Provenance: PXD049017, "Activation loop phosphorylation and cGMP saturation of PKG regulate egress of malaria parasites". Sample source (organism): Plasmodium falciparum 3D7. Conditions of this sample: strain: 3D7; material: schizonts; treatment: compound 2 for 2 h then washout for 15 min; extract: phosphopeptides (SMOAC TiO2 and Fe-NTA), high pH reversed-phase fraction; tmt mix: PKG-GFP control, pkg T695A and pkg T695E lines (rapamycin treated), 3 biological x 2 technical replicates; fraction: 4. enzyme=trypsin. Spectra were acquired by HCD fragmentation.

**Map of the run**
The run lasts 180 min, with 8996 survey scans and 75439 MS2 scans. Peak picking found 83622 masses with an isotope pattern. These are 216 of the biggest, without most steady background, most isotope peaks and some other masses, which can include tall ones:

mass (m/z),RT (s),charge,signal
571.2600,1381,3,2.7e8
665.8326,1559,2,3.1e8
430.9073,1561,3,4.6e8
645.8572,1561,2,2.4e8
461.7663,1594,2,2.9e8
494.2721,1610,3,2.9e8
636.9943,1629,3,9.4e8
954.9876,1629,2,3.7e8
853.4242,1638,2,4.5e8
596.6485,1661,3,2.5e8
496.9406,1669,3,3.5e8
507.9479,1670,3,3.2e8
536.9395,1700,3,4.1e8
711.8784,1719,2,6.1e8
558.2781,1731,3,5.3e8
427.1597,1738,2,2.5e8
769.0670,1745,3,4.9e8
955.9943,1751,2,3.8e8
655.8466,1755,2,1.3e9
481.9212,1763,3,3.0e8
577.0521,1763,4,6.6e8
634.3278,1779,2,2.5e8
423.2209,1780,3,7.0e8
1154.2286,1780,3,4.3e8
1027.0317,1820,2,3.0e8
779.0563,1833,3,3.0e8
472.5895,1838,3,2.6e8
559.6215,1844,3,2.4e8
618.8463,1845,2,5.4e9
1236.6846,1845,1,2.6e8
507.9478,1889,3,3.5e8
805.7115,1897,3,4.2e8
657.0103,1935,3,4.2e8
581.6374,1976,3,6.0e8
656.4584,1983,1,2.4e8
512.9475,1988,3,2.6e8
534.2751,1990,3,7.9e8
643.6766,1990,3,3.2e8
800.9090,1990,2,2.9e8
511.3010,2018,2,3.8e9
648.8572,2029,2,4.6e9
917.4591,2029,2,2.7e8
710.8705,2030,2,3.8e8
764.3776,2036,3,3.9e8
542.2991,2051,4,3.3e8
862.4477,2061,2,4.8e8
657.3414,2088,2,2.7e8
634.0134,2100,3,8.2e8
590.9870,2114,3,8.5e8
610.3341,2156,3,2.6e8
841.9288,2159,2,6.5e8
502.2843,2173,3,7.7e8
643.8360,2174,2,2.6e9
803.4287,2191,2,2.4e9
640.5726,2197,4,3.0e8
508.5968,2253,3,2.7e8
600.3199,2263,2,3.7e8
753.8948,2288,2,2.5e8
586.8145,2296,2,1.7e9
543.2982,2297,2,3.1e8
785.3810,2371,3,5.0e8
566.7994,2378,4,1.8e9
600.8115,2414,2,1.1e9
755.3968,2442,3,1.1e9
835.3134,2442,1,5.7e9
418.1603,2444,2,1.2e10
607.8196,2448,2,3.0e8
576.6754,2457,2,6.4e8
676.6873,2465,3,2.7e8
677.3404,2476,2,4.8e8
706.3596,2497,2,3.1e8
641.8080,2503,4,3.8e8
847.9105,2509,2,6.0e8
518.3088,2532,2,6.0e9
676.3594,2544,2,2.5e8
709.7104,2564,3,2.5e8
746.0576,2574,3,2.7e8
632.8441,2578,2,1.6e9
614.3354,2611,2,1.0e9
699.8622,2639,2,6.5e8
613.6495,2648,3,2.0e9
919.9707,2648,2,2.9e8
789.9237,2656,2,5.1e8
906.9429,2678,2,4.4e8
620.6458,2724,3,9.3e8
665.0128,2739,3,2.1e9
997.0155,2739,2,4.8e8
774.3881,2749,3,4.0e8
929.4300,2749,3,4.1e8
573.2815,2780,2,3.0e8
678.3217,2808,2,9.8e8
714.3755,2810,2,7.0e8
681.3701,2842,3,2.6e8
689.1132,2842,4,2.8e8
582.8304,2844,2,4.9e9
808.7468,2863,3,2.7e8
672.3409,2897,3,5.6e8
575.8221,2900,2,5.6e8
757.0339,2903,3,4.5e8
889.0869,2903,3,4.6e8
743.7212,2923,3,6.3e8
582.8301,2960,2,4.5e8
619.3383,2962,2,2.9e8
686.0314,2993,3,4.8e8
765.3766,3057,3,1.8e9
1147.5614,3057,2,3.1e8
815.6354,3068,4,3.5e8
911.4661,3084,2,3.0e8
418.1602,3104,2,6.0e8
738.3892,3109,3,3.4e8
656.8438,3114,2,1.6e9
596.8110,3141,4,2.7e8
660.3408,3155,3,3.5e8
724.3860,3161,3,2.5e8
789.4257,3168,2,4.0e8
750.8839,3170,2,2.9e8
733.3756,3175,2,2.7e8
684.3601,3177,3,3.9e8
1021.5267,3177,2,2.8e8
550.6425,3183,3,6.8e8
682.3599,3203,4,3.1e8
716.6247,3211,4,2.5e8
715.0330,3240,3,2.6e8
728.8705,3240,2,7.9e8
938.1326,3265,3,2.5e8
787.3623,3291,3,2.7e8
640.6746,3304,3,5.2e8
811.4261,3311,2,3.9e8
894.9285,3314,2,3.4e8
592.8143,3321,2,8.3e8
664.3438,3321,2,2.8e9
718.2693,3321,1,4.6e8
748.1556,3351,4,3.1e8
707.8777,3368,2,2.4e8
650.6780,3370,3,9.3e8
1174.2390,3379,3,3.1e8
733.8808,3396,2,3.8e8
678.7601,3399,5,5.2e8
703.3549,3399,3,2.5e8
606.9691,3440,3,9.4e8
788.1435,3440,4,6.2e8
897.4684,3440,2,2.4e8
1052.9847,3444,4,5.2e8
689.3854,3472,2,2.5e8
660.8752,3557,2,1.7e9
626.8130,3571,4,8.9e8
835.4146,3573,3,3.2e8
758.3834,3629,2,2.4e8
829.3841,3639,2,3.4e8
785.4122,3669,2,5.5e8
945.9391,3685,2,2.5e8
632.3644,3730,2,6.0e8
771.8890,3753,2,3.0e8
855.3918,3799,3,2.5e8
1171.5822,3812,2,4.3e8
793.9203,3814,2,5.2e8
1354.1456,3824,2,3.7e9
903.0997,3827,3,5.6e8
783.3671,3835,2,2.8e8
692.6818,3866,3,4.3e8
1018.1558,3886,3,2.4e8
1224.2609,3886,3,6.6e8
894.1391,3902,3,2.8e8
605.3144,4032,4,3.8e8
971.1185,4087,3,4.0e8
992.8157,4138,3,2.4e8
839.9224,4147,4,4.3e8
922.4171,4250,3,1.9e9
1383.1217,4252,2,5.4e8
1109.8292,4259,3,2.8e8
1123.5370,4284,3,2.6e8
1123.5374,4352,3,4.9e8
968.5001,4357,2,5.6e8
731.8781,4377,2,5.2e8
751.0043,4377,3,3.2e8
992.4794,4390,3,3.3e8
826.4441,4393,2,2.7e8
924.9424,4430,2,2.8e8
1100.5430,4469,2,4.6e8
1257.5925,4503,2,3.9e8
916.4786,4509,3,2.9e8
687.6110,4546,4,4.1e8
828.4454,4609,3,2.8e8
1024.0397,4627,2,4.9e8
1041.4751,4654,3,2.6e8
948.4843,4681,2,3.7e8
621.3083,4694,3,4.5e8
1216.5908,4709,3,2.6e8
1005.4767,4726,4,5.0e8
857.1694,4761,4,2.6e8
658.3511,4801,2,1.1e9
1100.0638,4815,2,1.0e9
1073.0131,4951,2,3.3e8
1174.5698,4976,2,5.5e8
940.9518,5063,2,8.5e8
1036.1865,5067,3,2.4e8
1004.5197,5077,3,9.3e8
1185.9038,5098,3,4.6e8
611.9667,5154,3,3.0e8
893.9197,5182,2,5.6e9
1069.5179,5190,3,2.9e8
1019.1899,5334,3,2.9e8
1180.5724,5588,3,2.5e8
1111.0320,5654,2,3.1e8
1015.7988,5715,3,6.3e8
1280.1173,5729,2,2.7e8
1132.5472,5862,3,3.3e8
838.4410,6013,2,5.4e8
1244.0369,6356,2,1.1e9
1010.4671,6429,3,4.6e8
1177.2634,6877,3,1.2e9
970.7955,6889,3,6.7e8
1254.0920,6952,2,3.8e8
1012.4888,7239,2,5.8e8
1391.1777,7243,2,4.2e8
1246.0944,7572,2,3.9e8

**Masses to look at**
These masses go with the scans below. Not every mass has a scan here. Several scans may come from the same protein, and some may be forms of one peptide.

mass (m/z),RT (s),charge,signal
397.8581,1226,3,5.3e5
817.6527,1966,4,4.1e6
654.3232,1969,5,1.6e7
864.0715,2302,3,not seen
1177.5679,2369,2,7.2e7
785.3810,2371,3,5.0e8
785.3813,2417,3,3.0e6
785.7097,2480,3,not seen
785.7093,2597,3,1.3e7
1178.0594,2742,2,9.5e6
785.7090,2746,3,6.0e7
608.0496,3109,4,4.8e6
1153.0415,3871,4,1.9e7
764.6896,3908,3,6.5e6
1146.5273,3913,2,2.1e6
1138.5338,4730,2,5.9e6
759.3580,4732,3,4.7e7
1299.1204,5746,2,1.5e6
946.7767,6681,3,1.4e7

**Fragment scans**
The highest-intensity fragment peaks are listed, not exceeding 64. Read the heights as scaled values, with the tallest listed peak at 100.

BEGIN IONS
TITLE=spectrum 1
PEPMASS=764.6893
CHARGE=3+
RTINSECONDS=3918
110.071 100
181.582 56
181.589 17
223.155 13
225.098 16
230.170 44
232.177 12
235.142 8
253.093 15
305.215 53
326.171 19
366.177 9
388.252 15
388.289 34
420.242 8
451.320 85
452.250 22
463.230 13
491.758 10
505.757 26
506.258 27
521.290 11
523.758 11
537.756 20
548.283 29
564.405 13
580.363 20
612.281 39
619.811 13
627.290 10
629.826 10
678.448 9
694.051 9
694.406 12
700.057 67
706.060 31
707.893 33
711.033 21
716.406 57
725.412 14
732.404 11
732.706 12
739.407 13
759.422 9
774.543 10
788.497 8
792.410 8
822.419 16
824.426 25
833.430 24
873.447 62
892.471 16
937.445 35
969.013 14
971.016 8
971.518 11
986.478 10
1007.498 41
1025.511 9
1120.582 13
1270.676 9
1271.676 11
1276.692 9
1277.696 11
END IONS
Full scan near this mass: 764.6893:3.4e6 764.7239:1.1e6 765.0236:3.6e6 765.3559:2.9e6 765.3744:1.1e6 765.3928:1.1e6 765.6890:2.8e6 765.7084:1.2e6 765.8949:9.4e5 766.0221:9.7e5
Likeliest peptide: (tmtpro)-M(ox)C(cam)PLDHIDS(ph)ENEK(tmtpro) (very high)
From: Malaria antigen (PF3D7_1325400, Q8IE65)
Identified fragments: 110.071 [imm(H)] | 305.215 [whole tag] | 326.171 [int. PLD] | 366.177 [int. LDH] | 451.320 [y1] | 452.250 [b1] | 463.230 [int. PLDH] | 537.756 [b6^2] | 548.283 [b2-CH4SO] | 580.363 [y2] | 612.281 [b2] | 694.406 [y3] | 822.419 [b4] | 873.447 [b5-CH4SO] | 892.471 [y5-H3PO4] | 937.445 [b5] | 1007.498 [y6-H3PO4] | 1120.582 [y7-H3PO4]

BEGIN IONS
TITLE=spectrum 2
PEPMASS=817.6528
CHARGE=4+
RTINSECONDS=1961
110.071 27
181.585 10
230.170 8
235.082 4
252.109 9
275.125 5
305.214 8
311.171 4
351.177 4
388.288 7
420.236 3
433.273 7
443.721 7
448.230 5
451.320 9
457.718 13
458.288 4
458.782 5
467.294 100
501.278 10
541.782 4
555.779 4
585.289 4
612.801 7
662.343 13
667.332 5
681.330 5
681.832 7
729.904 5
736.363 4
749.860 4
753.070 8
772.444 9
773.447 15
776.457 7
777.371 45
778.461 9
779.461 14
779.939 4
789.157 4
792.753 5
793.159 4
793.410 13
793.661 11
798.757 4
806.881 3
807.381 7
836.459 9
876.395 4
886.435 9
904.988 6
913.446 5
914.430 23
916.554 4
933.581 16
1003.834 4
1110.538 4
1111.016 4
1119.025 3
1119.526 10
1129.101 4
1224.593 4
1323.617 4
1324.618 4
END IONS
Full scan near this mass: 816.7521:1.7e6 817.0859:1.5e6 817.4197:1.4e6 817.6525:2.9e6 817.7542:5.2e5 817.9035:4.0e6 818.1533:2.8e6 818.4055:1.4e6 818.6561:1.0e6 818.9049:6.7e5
Likeliest peptide: (tmtpro)-QNDDHPVNHHNVNLS(ph)NDPTQRK(tmtpro) (very high)
From: Malaria antigen (PF3D7_1325400, Q8IE65)
Identified fragments: 110.071 [imm(H)] | 252.109 [int. NH] | 275.125 [int. HH] | 305.214 [whole tag] | 311.171 [int. PVN] | 351.177 [int. VNH] | 433.273 [b1] | 448.230 [int. HPVN] | 451.320 [y1] | 457.718 [b5^2] | 458.288 [y5-H2O^2] | 458.782 [y5-NH3^2] | 467.294 [y5^2] | 555.779 [b7^2] | 585.289 [int. PVNHH] | 612.801 [b8^2] | 662.343 [b3] | 681.330 [b9^2] | 681.832 [b9^2 isotope] | 729.904 [y10-H3PO4^2] | 749.860 [b10^2] | 777.371 [b4] | 793.159 [precursor-H3PO4^4] | 793.410 [precursor-H3PO4^4 isotope] | 793.661 [precursor-H3PO4^4 2nd isotope] | 806.881 [b11^2] | 807.381 [b11^2 isotope] | 836.459 [y12-H3PO4^2] | 886.435 [a5] | 904.988 [y13-H3PO4^2] | 914.430 [b5] | 916.554 [y5-NH3] | 933.581 [y5] | 1119.025 [b17-H3PO4^2] | 1224.593 [b8]

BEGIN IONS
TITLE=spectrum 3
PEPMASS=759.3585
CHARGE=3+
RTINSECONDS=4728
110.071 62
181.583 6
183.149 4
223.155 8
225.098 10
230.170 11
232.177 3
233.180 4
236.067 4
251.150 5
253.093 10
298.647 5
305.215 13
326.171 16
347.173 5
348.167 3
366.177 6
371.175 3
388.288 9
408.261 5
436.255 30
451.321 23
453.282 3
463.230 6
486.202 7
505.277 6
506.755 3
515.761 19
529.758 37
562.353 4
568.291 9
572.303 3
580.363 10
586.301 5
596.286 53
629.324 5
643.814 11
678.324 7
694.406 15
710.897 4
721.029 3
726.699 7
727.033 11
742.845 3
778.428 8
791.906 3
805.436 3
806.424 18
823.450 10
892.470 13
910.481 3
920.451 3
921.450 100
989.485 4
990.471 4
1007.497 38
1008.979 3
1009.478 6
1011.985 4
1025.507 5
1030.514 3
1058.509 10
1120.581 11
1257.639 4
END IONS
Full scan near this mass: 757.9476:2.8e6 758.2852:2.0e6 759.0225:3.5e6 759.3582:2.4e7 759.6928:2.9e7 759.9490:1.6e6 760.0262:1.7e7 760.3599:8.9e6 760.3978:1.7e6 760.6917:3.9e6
Compared with scan 1, this peptide measures about 15.99 Da lighter. Recurring here: that scan's y1, y2 and y3. Shifted by that mass, divided by the ion's charge: scan 1's b1 to 436.255, b2 to 596.286, b4 to 806.424, b5 to 921.450, b6^2 to 529.758.
Likeliest peptide: (tmtpro)-MC(cam)PLDHIDS(ph)ENEK(tmtpro) (very high)
From: Malaria antigen (PF3D7_1325400, Q8IE65)
Identified fragments: 110.071 [imm(H)] | 223.155 [int. HI-CO] | 225.098 [int. DH-CO] | 251.150 [int. HI] | 253.093 [int. DH] | 305.215 [whole tag] | 326.171 [int. PLD] | 366.177 [int. LDH] | 371.175 [int. C(cam)PL] | 408.261 [a1] | 436.255 [b1] | 451.321 [y1] | 463.230 [int. PLDH] | 486.202 [int. C(cam)PLD] | 529.758 [b6^2] | 562.353 [y2-H2O] | 568.291 [a2] | 580.363 [y2] | 586.301 [b7^2] | 596.286 [b2] | 629.324 [y8-H3PO4^2] | 643.814 [b8^2] | 694.406 [y3] | 726.699 [precursor-H3PO4^3] | 727.033 [precursor-H3PO4^3 isotope] | 742.845 [b10-H3PO4^2] | 778.428 [a4] | 791.906 [y11-H3PO4^2] | 805.436 [y4-H2O] | 806.424 [b4] | 823.450 [y4] | 892.470 [y5-H3PO4] | 921.450 [b5] | 1007.497 [y6-H3PO4] | 1030.514 [a6] | 1058.509 [b6] | 1120.581 [y7-H3PO4] | 1257.639 [y8-H3PO4]

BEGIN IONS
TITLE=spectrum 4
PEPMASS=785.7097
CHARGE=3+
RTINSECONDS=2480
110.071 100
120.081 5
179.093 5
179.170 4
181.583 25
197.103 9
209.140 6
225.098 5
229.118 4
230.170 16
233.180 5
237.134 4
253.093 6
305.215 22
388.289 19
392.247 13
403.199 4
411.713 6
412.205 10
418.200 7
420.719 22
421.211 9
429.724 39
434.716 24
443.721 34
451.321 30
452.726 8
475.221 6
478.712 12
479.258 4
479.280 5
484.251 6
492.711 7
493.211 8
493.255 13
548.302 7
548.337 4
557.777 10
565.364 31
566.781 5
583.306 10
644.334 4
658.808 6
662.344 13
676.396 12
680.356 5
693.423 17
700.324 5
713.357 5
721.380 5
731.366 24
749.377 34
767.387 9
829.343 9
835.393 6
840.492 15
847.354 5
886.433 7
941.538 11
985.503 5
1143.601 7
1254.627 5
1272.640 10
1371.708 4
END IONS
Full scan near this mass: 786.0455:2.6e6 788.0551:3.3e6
Likeliest peptide: (tmtpro)-SSS(ph)NSHVESNTFQNK(tmtpro) via the M+1 peak (low); (tmtpro)-SSSNS(ph)HVESNTFQNK(tmtpro) via the M+1 peak (low)
Localization is not certain.
From: Uncharacterized protein (PF3D7_1353100, Q8IDG9)
Identified fragments for the leading candidate: 110.071 [imm(H)] | 120.081 [imm(F)] | 197.103 [int. SH-CO] | 209.140 [int. HV-CO] | 225.098 [int. SH] | 229.118 [int. VE] | 237.134 [int. HV] | 305.215 [whole tag] | 392.247 [b1] | 443.721 [b6-H3PO4^2] | 451.321 [y1] | 479.280 [b2] | 492.711 [b6^2] | 493.211 [b6^2 isotope] | 493.255 [b7-H3PO4^2] | 548.302 [b3-H3PO4] | 548.337 [y2-NH3] | 557.777 [b8-H3PO4^2] | 565.364 [y2] | 662.344 [b4-H3PO4] | 676.396 [y3-NH3] | 693.423 [y3] | 749.377 [b5-H3PO4] | 829.343 [b5-H2O] | 840.492 [y4] | 847.354 [b5] | 886.433 [b6-H3PO4] | 941.538 [y5] | 985.503 [b7-H3PO4] | 1254.627 [y8-NH3]

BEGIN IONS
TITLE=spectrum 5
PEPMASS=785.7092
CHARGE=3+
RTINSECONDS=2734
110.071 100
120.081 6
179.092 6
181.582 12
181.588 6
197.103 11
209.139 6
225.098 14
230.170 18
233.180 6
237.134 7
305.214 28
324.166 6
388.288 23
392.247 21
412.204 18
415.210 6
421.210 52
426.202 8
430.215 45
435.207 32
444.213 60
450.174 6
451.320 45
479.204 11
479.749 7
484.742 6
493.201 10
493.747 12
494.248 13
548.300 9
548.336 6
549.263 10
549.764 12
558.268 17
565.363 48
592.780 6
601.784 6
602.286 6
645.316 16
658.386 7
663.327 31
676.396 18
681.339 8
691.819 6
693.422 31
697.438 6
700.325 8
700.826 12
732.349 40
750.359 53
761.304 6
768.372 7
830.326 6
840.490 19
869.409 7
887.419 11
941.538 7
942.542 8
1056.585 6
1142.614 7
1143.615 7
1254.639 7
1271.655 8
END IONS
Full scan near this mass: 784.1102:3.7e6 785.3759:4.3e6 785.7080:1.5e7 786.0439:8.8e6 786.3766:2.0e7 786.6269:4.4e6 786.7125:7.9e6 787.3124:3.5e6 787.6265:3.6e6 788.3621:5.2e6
Likeliest peptide: (tmtpro)-SSS(ph)N(deam)SHVESNTFQNK(tmtpro) (high)
From: Uncharacterized protein (PF3D7_1353100, Q8IDG9)
Identified fragments: 110.071 [imm(H)] | 120.081 [imm(F)] | 197.103 [int. SH-CO] | 209.139 [int. HV-CO] | 225.098 [int. SH] | 237.134 [int. HV] | 305.214 [whole tag] | 324.166 [int. SHV] | 392.247 [b1] | 444.213 [b6-H3PO4^2] | 451.320 [y1] | 493.201 [b6^2] | 493.747 [b7-H3PO4^2] | 494.248 [b7-H3PO4^2 isotope] | 548.300 [b3-H3PO4] | 548.336 [y2-NH3] | 558.268 [b8-H3PO4^2] | 565.363 [y2] | 601.784 [b9-H3PO4^2] | 602.286 [b9-H3PO4^2 isotope] | 663.327 [b4-H3PO4] | 676.396 [y3-NH3] | 693.422 [y3] | 750.359 [b5-H3PO4] | 761.304 [b4] | 830.326 [b5-H2O] | 840.490 [y4] | 887.419 [b6-H3PO4] | 941.538 [y5] | 942.542 [y5 isotope] | 1142.614 [y7] | 1143.615 [y7 isotope] | 1254.639 [y8-NH3] | 1271.655 [y8]

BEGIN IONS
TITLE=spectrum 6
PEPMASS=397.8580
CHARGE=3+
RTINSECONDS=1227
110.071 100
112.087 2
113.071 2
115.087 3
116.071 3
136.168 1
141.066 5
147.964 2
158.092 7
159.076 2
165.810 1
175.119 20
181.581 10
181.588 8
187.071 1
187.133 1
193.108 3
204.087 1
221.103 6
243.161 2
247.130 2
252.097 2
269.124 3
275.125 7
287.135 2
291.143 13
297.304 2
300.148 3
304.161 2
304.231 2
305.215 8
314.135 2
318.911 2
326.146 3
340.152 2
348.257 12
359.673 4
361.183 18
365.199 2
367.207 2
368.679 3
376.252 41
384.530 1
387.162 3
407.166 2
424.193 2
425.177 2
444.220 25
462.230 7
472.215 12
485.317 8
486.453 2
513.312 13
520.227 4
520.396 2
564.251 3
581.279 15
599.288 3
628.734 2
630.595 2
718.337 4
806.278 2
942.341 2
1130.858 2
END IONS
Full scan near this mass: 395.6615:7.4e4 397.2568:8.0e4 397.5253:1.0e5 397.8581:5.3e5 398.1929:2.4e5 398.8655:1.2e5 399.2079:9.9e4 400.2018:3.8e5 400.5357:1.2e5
Likeliest peptide: (tmtpro)-AHHT(ph)GER (very high)
From: Uncharacterized protein (PF3D7_1353100, Q8IDG9)
Identified fragments: 110.071 [imm(H)] | 112.087 [imm(R-NH3)] | 158.092 [y1-NH3] | 159.076 [int. GE-CO] | 175.119 [y1] | 187.071 [int. GE] | 247.130 [int. HH-CO] | 275.125 [int. HH] | 287.135 [y2-NH3] | 291.143 [y5-H3PO4^2] | 304.161 [y2] | 305.215 [whole tag] | 348.257 [a1] | 359.673 [y6-H3PO4^2] | 361.183 [y3] | 365.199 [precursor-H3PO4^3] | 367.207 [b4-H3PO4^2] | 376.252 [b1] | 444.220 [y4-H3PO4] | 485.317 [a2] | 513.312 [b2] | 581.279 [y5-H3PO4] | 718.337 [y6-H3PO4]

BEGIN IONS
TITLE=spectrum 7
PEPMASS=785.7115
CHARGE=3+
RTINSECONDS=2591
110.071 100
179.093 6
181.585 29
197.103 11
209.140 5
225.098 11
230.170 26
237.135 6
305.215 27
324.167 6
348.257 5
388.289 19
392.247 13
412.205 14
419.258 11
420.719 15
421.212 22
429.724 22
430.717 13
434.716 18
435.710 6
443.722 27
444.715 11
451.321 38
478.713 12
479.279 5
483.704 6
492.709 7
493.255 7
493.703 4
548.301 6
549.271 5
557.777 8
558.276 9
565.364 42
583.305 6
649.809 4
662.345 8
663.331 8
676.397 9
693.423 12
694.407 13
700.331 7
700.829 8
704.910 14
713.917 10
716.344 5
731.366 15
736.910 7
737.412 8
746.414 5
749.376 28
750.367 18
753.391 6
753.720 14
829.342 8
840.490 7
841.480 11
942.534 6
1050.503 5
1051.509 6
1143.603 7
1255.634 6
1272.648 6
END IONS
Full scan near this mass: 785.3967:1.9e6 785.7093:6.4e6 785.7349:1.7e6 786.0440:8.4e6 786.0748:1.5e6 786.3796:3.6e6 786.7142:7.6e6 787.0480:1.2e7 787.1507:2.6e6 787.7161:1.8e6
Same precursor as scan 5, but 2 min earlier. A modification may sit on another residue here, which would move the fragments between the two sites. Recurring here: scan 5's b1, y1, y2, y3 and y4.
Likeliest peptide: (tmtpro)-SSS(ph)NSHVESN(deam)TFQNK(tmtpro) (low); (tmtpro)-SSS(ph)NSHVESNTFQ(deam)NK(tmtpro) (very low)
From: Uncharacterized protein (PF3D7_1353100, Q8IDG9)
Identified fragments for the leading candidate: 110.071 [imm(H)] | 197.103 [int. SH-CO] | 209.140 [int. HV-CO] | 225.098 [int. SH] | 237.135 [int. HV] | 305.215 [whole tag] | 324.167 [int. SHV] | 392.247 [b1] | 443.722 [b6-H3PO4^2] | 451.321 [y1] | 479.279 [b2] | 483.704 [b6-H2O^2] | 492.709 [b6^2] | 493.255 [b7-H3PO4^2] | 548.301 [b3-H3PO4] | 557.777 [b8-H3PO4^2] | 558.276 [b8-H3PO4^2 isotope] | 565.364 [y2] | 662.345 [b4-H3PO4] | 676.397 [y3-NH3] | 693.423 [y3] | 749.376 [b5-H3PO4] | 829.342 [b5-H2O] | 840.490 [y4] | 1143.603 [y7] | 1272.648 [y8]

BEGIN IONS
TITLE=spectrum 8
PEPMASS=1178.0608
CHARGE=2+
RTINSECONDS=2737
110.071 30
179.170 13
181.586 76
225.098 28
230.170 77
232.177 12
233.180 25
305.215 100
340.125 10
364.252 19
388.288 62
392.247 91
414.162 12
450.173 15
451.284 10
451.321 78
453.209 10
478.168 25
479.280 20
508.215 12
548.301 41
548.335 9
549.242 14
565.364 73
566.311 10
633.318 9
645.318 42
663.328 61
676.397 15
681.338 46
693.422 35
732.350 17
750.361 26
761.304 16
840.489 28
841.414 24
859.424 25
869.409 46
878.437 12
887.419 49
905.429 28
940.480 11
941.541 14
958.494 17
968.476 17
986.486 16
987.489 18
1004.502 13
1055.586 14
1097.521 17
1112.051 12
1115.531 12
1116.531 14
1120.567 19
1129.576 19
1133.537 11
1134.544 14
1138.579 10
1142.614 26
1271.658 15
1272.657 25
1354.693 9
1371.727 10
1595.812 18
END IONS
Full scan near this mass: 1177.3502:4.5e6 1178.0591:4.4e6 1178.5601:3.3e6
Same neutral mass as scan 5, in a different charge state and at about the same time. Recurring here: that scan's b4, y1, y2, y3, y4, y5, y7 and y8.
Likeliest peptide: (tmtpro)-SSS(ph)N(deam)SHVESNTFQNK(tmtpro) (high)
From: Uncharacterized protein (PF3D7_1353100, Q8IDG9)
Identified fragments: 110.071 [imm(H)] | 225.098 [int. SH] | 305.215 [whole tag] | 340.125 [int. N(deam)SH] | 364.252 [a1] | 392.247 [b1] | 451.284 [a2] | 451.321 [y1] | 453.209 [int. SHVE] | 479.280 [b2] | 548.301 [b3-H3PO4] | 548.335 [y2-NH3] | 565.364 [y2] | 663.328 [b4-H3PO4] | 676.397 [y3-NH3] | 693.422 [y3] | 750.361 [b5-H3PO4] | 761.304 [b4] | 840.489 [y4] | 887.419 [b6-H3PO4] | 941.541 [y5] | 986.486 [b7-H3PO4] | 987.489 [b7-H3PO4 isotope] | 1055.586 [y6] | 1115.531 [b8-H3PO4] | 1116.531 [b8-H3PO4 isotope] | 1142.614 [y7] | 1271.658 [y8]

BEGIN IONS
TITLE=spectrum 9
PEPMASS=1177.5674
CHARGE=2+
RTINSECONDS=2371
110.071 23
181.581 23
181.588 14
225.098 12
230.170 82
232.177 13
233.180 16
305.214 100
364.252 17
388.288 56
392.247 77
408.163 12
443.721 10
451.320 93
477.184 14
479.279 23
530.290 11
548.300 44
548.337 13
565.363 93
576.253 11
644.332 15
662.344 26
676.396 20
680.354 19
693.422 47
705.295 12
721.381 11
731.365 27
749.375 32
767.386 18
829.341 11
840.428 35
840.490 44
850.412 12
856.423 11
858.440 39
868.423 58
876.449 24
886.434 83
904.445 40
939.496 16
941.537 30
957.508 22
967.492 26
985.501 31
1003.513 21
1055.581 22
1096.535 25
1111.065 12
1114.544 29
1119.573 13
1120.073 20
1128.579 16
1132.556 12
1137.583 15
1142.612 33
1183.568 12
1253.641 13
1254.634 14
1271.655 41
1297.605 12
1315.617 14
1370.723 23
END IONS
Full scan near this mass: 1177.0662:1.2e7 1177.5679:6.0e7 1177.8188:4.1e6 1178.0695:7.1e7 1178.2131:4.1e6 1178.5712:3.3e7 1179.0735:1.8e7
Against scan 5, this peptide measures about 0.99 Da lighter. Shared peaks include scan 5's b1, y1, y2, y3, y4, y5, y7 and y8.
Likeliest peptide: (tmtpro)-SSSNS(ph)HVESNTFQNK(tmtpro) (low); (tmtpro)-SSSNSHVES(ph)NTFQNK(tmtpro) (very low); (tmtpro)-SSS(ph)NSHVESNTFQNK(tmtpro) (very low)
Localization is not certain.
From: Uncharacterized protein (PF3D7_1353100, Q8IDG9)
Identified fragments for the leading candidate: 110.071 [imm(H)] | 305.214 [whole tag] | 364.252 [a1] | 392.247 [b1] | 451.320 [y1] | 479.279 [b2] | 548.300 [b3-H2O] | 548.337 [y2-NH3] | 565.363 [y2] | 662.344 [b4-H2O] | 676.396 [y3-NH3] | 680.354 [b4] | 693.422 [y3] | 749.375 [b5-H3PO4] | 829.341 [b5-H2O] | 840.490 [y4] | 886.434 [b6-H3PO4] | 941.537 [y5] | 985.501 [b7-H3PO4] | 1055.581 [y6] | 1114.544 [b8-H3PO4] | 1128.579 [precursor-H3PO4^2] | 1142.612 [y7] | 1253.641 [y8-H2O] | 1254.634 [y8-NH3] | 1271.655 [y8] | 1315.617 [b10-H3PO4] | 1370.723 [y9]

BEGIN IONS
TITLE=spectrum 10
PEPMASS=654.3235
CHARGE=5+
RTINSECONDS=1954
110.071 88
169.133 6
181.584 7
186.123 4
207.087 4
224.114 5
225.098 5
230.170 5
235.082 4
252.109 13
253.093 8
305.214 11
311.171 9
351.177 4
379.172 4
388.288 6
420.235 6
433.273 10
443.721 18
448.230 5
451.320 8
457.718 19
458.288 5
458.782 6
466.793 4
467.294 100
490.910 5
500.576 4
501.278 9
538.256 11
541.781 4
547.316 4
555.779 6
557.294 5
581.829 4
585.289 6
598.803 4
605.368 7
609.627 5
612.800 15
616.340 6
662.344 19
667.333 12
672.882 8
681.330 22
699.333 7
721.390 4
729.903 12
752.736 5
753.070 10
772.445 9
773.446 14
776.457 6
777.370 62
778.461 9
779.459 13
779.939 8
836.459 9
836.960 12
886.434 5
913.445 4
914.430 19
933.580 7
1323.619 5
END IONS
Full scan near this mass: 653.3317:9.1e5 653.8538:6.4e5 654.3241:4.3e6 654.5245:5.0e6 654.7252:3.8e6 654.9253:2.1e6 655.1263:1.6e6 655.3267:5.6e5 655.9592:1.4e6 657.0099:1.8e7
The same neutral mass as scan 2, at another charge and at about the same time. Shared peaks include scan 2's b5, b5^2, b7^2, b8^2, b9^2, y1, y5 and y5^2.
Likeliest peptide: (tmtpro)-QNDDHPVNHHNVNLS(ph)NDPTQRK(tmtpro) (very high)
From: Malaria antigen (PF3D7_1325400, Q8IE65)
Identified fragments: 110.071 [imm(H)] | 224.114 [int. NH-CO] | 225.098 [int. DH-CO] | 252.109 [int. NH] | 253.093 [int. DH] | 305.214 [whole tag] | 311.171 [int. PVN] | 351.177 [int. VNH] | 433.273 [b1] | 448.230 [int. HPVN] | 451.320 [y1] | 457.718 [b5^2] | 458.288 [y5-H2O^2] | 458.782 [y5-NH3^2] | 467.294 [y5^2] | 538.256 [b11^3] | 547.316 [b2] | 555.779 [b7^2] | 581.829 [y7^2] | 585.289 [int. PVNHH] | 612.800 [b8^2] | 616.340 [y8-H3PO4^2] | 662.344 [b3] | 672.882 [y9-H3PO4^2] | 681.330 [b9^2] | 699.333 [int. PVNHHN] | 729.903 [y10-H3PO4^2] | 777.370 [b4] | 836.459 [y12-H3PO4^2] | 836.960 [y12-H3PO4^2 isotope] | 886.434 [a5] | 913.445 [b13^2] | 914.430 [b5] | 933.580 [y5]

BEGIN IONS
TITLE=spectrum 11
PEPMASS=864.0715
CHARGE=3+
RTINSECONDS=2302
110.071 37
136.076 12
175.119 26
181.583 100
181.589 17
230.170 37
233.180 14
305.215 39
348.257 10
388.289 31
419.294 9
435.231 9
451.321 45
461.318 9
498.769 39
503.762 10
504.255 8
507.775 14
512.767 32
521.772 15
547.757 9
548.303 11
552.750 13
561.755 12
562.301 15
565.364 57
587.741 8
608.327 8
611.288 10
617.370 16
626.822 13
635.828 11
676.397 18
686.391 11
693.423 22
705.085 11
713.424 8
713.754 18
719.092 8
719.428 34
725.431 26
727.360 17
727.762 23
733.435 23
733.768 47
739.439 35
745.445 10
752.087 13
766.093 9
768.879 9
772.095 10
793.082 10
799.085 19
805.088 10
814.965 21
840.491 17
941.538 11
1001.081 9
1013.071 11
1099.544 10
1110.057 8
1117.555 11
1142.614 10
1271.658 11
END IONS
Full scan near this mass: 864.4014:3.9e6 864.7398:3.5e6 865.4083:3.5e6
Likeliest peptide: (tmtpro)-RSS(ph)SNS(ph)HVESNTFQNK(tmtpro) (very low); (tmtpro)-RS(ph)SSNS(ph)HVESNTFQNK(tmtpro) (very low); (tmtpro)-RSSS(ph)NS(ph)HVESNTFQNK(tmtpro) (very low); (tmtpro)-RSS(ph)S(ph)NSHVESNTFQNK(tmtpro) (very low)
Localization is not certain.
From: Uncharacterized protein (PF3D7_1353100, Q8IDG9)
Identified fragments for the leading candidate: 110.071 [imm(H)] | 305.215 [whole tag] | 451.321 [y1] | 461.318 [b1] | 561.755 [b7-H3PO4^2] | 565.364 [y2] | 611.288 [b8-H3PO4^2] | 617.370 [b3-H3PO4] | 676.397 [y3-NH3] | 693.423 [y3] | 840.491 [y4] | 941.538 [y5] | 1142.614 [y7] | 1271.658 [y8]

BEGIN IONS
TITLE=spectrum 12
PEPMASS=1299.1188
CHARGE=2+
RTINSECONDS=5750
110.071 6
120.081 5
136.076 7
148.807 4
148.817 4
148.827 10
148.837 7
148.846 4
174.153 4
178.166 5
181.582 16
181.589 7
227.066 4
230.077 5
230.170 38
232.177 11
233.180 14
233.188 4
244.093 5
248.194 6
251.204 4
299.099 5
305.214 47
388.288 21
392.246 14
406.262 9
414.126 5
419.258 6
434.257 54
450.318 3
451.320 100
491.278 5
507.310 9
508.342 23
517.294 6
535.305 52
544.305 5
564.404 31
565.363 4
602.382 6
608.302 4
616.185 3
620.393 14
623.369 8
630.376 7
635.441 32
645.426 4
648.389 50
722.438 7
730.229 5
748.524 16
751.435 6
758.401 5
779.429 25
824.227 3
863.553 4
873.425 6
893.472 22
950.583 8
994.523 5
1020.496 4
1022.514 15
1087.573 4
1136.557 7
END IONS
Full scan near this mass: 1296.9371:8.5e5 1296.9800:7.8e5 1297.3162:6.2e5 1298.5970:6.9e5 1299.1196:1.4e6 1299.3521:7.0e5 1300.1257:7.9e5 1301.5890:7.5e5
Likeliest peptide: (tmtpro)-ETLMNENS(ph)DNDSDIAIK(tmtpro) (high)
From: Peptidyl-prolyl cis-trans isomerase (PF3D7_0930600.1, Q8I2K8)
Identified fragments: 230.077 [int. DN] | 244.093 [int. NE] | 305.214 [whole tag] | 406.262 [a1] | 434.257 [b1] | 451.320 [y1] | 507.310 [a2] | 517.294 [b2-H2O] | 535.305 [b2] | 564.404 [y2] | 620.393 [a3] | 630.376 [b3-H2O] | 635.441 [y3] | 648.389 [b3] | 748.524 [y4] | 751.435 [a4] | 779.429 [b4] | 863.553 [y5] | 893.472 [b5] | 950.583 [y6] | 994.523 [a6] | 1022.514 [b6] | 1136.557 [b7]

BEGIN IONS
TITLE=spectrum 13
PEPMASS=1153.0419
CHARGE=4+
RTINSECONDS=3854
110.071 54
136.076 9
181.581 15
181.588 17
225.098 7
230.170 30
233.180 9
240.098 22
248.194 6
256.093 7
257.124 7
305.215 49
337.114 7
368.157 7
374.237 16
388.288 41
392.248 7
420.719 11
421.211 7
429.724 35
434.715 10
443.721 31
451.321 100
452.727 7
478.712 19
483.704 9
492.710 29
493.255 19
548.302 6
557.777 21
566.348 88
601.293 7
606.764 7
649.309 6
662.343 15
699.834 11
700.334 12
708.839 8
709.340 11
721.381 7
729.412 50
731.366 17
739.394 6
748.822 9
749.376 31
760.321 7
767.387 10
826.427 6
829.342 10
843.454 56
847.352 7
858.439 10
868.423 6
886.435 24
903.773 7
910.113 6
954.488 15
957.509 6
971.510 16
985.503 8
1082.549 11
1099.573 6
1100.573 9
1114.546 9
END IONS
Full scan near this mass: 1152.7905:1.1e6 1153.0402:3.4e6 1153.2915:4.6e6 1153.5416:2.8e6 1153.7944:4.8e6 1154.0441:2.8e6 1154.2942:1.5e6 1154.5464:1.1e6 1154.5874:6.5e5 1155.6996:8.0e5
Likeliest peptide: (tmtpro)-SS(ph)SNSHVESNTFQNK(tmtpro)EETEVNADSAEQQNYDK(tmtpro) (low); (tmtpro)-SSS(ph)NSHVESNTFQNK(tmtpro)EETEVNADSAEQQNYDK(tmtpro) (very low); (tmtpro)-S(ph)SSNSHVESNTFQNK(tmtpro)EETEVNADSAEQQNYDK(tmtpro) (very low)
Localization is not certain.
From: Uncharacterized protein (PF3D7_1353100, Q8IDG9)
Identified fragments for the leading candidate: 110.071 [imm(H)] | 136.076 [imm(Y)] | 225.098 [int. SH] | 257.124 [int. QQ] | 305.215 [whole tag] | 392.248 [b1] | 443.721 [b6-H3PO4^2] | 451.321 [y1] | 483.704 [b6-H2O^2] | 492.710 [b6^2] | 493.255 [b7-H3PO4^2] | 548.302 [b3-H3PO4] | 557.777 [b8-H3PO4^2] | 566.348 [y2] | 601.293 [b9-H3PO4^2] | 606.764 [b8^2] | 662.343 [b4-H3PO4] | 708.839 [b11-H3PO4^2] | 709.340 [b11-H3PO4^2 isotope] | 729.412 [y3] | 748.822 [b11-H2O^2] | 749.376 [b5-H3PO4] | 760.321 [b4] | 826.427 [y4-NH3] | 829.342 [b5-H2O] | 843.454 [y4] | 847.352 [b5] | 886.435 [b6-H3PO4] | 954.488 [y5-NH3] | 971.510 [y5] | 985.503 [b7-H3PO4] | 1082.549 [y6-NH3] | 1099.573 [y6] | 1114.546 [b8-H3PO4]

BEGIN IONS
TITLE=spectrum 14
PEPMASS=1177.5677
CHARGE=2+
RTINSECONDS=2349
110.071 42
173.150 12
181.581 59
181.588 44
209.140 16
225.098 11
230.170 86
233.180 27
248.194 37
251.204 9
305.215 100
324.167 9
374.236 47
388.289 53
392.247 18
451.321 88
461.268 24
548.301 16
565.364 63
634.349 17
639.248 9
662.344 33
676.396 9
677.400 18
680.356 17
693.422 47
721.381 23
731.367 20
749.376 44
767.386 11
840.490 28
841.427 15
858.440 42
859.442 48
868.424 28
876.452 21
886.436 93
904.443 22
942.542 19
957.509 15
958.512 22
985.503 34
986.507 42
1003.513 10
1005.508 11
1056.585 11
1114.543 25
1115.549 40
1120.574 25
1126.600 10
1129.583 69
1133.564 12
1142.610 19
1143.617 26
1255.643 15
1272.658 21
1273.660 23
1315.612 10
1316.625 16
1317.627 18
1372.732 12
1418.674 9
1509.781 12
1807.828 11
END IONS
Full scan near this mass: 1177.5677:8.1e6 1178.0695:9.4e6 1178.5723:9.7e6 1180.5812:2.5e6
Compared with scan 5, this peptide measures about 0.98 Da lighter. Shared peaks include scan 5's b1, y1, y2, y3 and y4.
Likeliest peptide: (tmtpro)-SSSNSHVES(ph)NTFQNK(tmtpro) (moderate); (tmtpro)-SSSNSHVESNT(ph)FQNK(tmtpro) (very low); (tmtpro)-SSSNS(ph)HVESNTFQNK(tmtpro) (very low)
Localization is not certain.
From: Uncharacterized protein (PF3D7_1353100, Q8IDG9)
Identified fragments for the leading candidate: 110.071 [imm(H)] | 305.215 [whole tag] | 324.167 [int. SHV] | 392.247 [b1] | 451.321 [y1] | 461.268 [b2-H2O] | 548.301 [b3-H2O] | 565.364 [y2] | 662.344 [b4-H2O] | 676.396 [y3-NH3] | 680.356 [b4] | 693.422 [y3] | 749.376 [b5-H2O] | 767.386 [b5] | 840.490 [y4] | 876.452 [a6] | 886.436 [b6-H2O] | 904.443 [b6] | 985.503 [b7-H2O] | 986.507 [b7-H2O isotope] | 1003.513 [b7] | 1114.543 [b8-H2O] | 1315.612 [b10-H3PO4]

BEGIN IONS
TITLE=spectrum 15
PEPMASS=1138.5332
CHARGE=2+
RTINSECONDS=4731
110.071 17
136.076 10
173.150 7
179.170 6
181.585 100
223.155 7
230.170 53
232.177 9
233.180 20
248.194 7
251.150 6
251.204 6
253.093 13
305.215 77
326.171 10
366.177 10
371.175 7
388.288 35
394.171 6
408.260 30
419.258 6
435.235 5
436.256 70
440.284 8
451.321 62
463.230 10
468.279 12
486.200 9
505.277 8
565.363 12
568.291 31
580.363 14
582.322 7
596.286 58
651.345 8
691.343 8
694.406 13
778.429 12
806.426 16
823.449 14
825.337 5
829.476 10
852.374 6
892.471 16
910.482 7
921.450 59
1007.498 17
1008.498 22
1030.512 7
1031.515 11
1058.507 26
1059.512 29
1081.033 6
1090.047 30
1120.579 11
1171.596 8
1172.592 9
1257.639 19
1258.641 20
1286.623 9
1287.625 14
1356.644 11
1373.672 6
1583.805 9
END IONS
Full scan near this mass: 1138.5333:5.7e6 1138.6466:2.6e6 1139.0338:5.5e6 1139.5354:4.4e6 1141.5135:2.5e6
Same neutral mass as scan 3, at another charge and at about the same time. Recurring here: that scan's b2, b4, b5, b6, y1, y2, y3 and y4.
Likeliest peptide: (tmtpro)-MC(cam)PLDHIDS(ph)ENEK(tmtpro) (very high)
From: Malaria antigen (PF3D7_1325400, Q8IE65)
Identified fragments: 110.071 [imm(H)] | 223.155 [int. HI-CO] | 251.150 [int. HI] | 253.093 [int. DH] | 305.215 [whole tag] | 326.171 [int. PLD] | 366.177 [int. LDH] | 371.175 [int. C(cam)PL] | 408.260 [a1] | 436.256 [b1] | 451.321 [y1] | 463.230 [int. PLDH] | 486.200 [int. C(cam)PLD] | 568.291 [a2] | 580.363 [y2] | 596.286 [b2] | 691.343 [int. PLDHID] | 694.406 [y3] | 778.429 [a4] | 806.426 [b4] | 823.449 [y4] | 892.471 [y5-H3PO4] | 921.450 [b5] | 1007.498 [y6-H3PO4] | 1008.498 [y6-H3PO4 isotope] | 1030.512 [a6] | 1058.507 [b6] | 1059.512 [b6 isotope] | 1120.579 [y7-H3PO4] | 1171.596 [b7] | 1172.592 [b7 isotope] | 1257.639 [y8-H3PO4] | 1258.641 [y8-H3PO4 isotope] | 1286.623 [b8]

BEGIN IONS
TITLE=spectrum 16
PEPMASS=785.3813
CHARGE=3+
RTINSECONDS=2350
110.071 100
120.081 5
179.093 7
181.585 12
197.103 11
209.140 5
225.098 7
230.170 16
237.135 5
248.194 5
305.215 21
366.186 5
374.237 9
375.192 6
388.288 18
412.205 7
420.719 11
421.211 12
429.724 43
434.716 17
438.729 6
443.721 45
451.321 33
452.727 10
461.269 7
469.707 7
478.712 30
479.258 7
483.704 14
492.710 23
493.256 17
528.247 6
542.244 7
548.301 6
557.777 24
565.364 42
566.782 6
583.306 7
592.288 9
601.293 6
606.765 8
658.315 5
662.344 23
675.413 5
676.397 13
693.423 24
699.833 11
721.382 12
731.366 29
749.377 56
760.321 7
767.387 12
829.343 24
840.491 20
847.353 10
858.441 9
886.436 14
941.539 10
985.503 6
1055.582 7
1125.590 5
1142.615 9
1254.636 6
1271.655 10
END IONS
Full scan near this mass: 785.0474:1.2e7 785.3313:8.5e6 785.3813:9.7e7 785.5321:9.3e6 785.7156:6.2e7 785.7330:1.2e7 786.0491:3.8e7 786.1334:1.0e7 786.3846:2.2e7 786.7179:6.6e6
Against scan 5, the neutral mass is about 0.98 Da lighter. Shared peaks include scan 5's y1, y2, y3, y4, y5, y7 and y8. Shifted by that mass, divided by the ion's charge: that scan's b4 to 760.321, b6^2 to 492.710.
Likeliest peptide: (tmtpro)-S(ph)SSNSHVESNTFQNK(tmtpro) (high); (tmtpro)-SS(ph)SNSHVESNTFQNK(tmtpro) (very low)
Localization is not certain.
From: Uncharacterized protein (PF3D7_1353100, Q8IDG9)
Identified fragments for the leading candidate: 110.071 [imm(H)] | 120.081 [imm(F)] | 197.103 [int. SH-CO] | 209.140 [int. HV-CO] | 225.098 [int. SH] | 237.135 [int. HV] | 305.215 [whole tag] | 443.721 [b6-H3PO4^2] | 451.321 [y1] | 461.269 [b2-H3PO4] | 483.704 [b6-H2O^2] | 492.710 [b6^2] | 493.256 [b7-H3PO4^2] | 542.244 [b7^2] | 548.301 [b3-H3PO4] | 557.777 [b8-H3PO4^2] | 565.364 [y2] | 601.293 [b9-H3PO4^2] | 606.765 [b8^2] | 658.315 [b10-H3PO4^2] | 662.344 [b4-H3PO4] | 675.413 [y3-H2O] | 676.397 [y3-NH3] | 693.423 [y3] | 749.377 [b5-H3PO4] | 760.321 [b4] | 829.343 [b5-H2O] | 840.491 [y4] | 847.353 [b5] | 886.436 [b6-H3PO4] | 941.539 [y5] | 985.503 [b7-H3PO4] | 1055.582 [y6] | 1125.590 [y7-NH3] | 1142.615 [y7] | 1254.636 [y8-NH3] | 1271.655 [y8]

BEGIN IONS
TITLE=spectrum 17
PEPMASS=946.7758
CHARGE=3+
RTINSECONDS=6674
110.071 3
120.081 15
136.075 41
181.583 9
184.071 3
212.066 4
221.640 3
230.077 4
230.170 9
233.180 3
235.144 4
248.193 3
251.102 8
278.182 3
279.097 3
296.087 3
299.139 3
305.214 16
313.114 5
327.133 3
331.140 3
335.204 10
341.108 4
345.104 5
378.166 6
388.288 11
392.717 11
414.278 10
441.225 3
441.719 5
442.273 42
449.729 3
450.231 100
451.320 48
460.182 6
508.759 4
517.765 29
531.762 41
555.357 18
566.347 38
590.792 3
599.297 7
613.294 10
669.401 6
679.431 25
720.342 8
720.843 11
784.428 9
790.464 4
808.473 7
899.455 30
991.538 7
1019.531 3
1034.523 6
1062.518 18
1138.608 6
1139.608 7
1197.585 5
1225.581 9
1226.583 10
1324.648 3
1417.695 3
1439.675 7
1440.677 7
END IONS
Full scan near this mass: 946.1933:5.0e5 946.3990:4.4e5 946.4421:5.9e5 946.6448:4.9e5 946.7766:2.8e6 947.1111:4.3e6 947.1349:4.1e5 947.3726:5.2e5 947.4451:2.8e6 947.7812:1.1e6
Likeliest peptide: (tmtpro)-HINDDYYVDYFS(ph)NELDK(tmtpro) (high)
From: Malaria antigen (PF3D7_1325400, Q8IE65)
Identified fragments: 110.071 [imm(H)] | 120.081 [imm(F)] | 136.075 [imm(Y)] | 221.640 [b1^2] | 230.077 [int. ND] | 251.102 [int. DY-CO] | 278.182 [b2^2] | 279.097 [int. DY] | 299.139 [int. YY-CO] | 305.214 [whole tag] | 327.133 [int. YY] | 335.204 [b3^2] | 345.104 [int. NDD] | 378.166 [int. YVD] | 392.717 [b4^2] | 414.278 [a1] | 441.225 [b5-H2O^2] | 441.719 [b5-NH3^2] | 442.273 [b1] | 450.231 [b5^2] | 451.320 [y1] | 531.762 [b6^2] | 555.357 [b2] | 566.347 [y2] | 613.294 [b7^2] | 669.401 [b3] | 679.431 [y3] | 720.342 [b9^2] | 720.843 [b9^2 isotope] | 784.428 [b4] | 790.464 [y4-H2O] | 808.473 [y4] | 899.455 [b5] | 991.538 [y6-H3PO4] | 1034.523 [a6] | 1062.518 [b6] | 1138.608 [y7-H3PO4] | 1139.608 [y7-H3PO4 isotope] | 1197.585 [a7] | 1225.581 [b7] | 1226.583 [b7 isotope] | 1324.648 [b8] | 1439.675 [b9] | 1440.677 [b9 isotope]

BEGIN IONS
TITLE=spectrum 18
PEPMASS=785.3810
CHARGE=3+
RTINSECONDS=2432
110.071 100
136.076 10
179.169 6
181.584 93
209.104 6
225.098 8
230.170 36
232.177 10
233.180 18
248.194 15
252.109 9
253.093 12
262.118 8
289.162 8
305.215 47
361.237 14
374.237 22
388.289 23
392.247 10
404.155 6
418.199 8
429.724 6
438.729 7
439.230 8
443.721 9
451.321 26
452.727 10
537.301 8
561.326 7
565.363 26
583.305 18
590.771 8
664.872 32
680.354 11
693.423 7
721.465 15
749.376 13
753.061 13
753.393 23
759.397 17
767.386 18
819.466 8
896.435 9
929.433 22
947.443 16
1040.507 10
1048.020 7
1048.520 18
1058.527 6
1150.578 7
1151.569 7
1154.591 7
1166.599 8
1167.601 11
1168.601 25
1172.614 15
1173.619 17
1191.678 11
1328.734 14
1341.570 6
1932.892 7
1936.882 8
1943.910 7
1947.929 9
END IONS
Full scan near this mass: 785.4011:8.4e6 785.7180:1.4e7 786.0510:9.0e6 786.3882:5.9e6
Likeliest peptide: (tmtpro)-SSSNSHVES(ph)NTFQNK(tmtpro) (low); (tmtpro)-SSSNSHVESNT(ph)FQNK(tmtpro) (very low); (tmtpro)-SSSNS(ph)HVESNTFQNK(tmtpro) (very low)
Localization is not certain.
From: Uncharacterized protein (PF3D7_1353100, Q8IDG9)
Identified fragments for the leading candidate: 110.071 [imm(H)] | 305.215 [whole tag] | 392.247 [b1] | 443.721 [b6-H2O^2] | 451.321 [y1] | 452.727 [b6^2] | 565.363 [y2] | 680.354 [b4] | 693.423 [y3] | 749.376 [b5-H2O] | 767.386 [b5] | 929.433 [y13-H2O^2]

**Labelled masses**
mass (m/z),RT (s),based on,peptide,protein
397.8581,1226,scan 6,(tmtpro)-AHHT(ph)GER,Uncharacterized protein (Q8IDG9)
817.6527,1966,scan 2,(tmtpro)-QNDDHPVNHHNVNLS(ph)NDPTQRK(tmtpro),Malaria antigen (Q8IE65)
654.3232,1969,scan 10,(tmtpro)-QNDDHPVNHHNVNLS(ph)NDPTQRK(tmtpro),Malaria antigen (Q8IE65)
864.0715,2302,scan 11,(tmtpro)-RSS(ph)SNS(ph)HVESNTFQNK(tmtpro) (site uncertain),Uncharacterized protein (Q8IDG9)
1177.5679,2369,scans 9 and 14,(tmtpro)-SSSNSHVES(ph)NTFQNK(tmtpro) (site uncertain),Uncharacterized protein (Q8IDG9)
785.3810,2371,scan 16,(tmtpro)-S(ph)SSNSHVESNTFQNK(tmtpro) (site uncertain),Uncharacterized protein (Q8IDG9)
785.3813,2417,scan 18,(tmtpro)-SSSNSHVES(ph)NTFQNK(tmtpro) (site uncertain),Uncharacterized protein (Q8IDG9)
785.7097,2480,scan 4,(tmtpro)-SSS(ph)NSHVESNTFQNK(tmtpro) via the M+1 peak (site uncertain),Uncharacterized protein (Q8IDG9)
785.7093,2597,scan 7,(tmtpro)-SSS(ph)NSHVESN(deam)TFQNK(tmtpro) (uncertain),Uncharacterized protein (Q8IDG9)
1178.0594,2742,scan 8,(tmtpro)-SSS(ph)N(deam)SHVESNTFQNK(tmtpro),Uncharacterized protein (Q8IDG9)
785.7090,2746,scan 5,(tmtpro)-SSS(ph)N(deam)SHVESNTFQNK(tmtpro),Uncharacterized protein (Q8IDG9)
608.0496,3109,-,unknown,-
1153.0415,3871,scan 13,(tmtpro)-SS(ph)SNSHVESNTFQNK(tmtpro)EETEVNADSAEQQNYDK(tmtpro) (site uncertain),Uncharacterized protein (Q8IDG9)
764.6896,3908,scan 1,(tmtpro)-M(ox)C(cam)PLDHIDS(ph)ENEK(tmtpro),Malaria antigen (Q8IE65)
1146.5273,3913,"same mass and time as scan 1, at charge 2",(tmtpro)-M(ox)C(cam)PLDHIDS(ph)ENEK(tmtpro),Malaria antigen (Q8IE65)
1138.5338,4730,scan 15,(tmtpro)-MC(cam)PLDHIDS(ph)ENEK(tmtpro),Malaria antigen (Q8IE65)
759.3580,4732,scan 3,(tmtpro)-MC(cam)PLDHIDS(ph)ENEK(tmtpro),Malaria antigen (Q8IE65)
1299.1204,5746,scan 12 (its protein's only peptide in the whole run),(tmtpro)-ETLMNENS(ph)DNDSDIAIK(tmtpro),Peptidyl-prolyl cis-trans isomerase (Q8I2K8) (rests on one peptide)
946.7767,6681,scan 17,(tmtpro)-HINDDYYVDYFS(ph)NELDK(tmtpro),Malaria antigen (Q8IE65)

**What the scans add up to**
- Scans 1, 2, 3, 10, 15 and 17: 3 peptides of Malaria antigen (PF3D7_1325400, Q8IE65). These scans cover residues 1292-1308, 1503-1524 and 3310-3322 of its 3519 residues.
- Scans 4, 5, 6, 7, 8, 9, 11, 13, 14, 16 and 18: 4 peptides of Uncharacterized protein (PF3D7_1353100, Q8IDG9). These scans cover residues 104-110 and 120-152 of its 285 residues.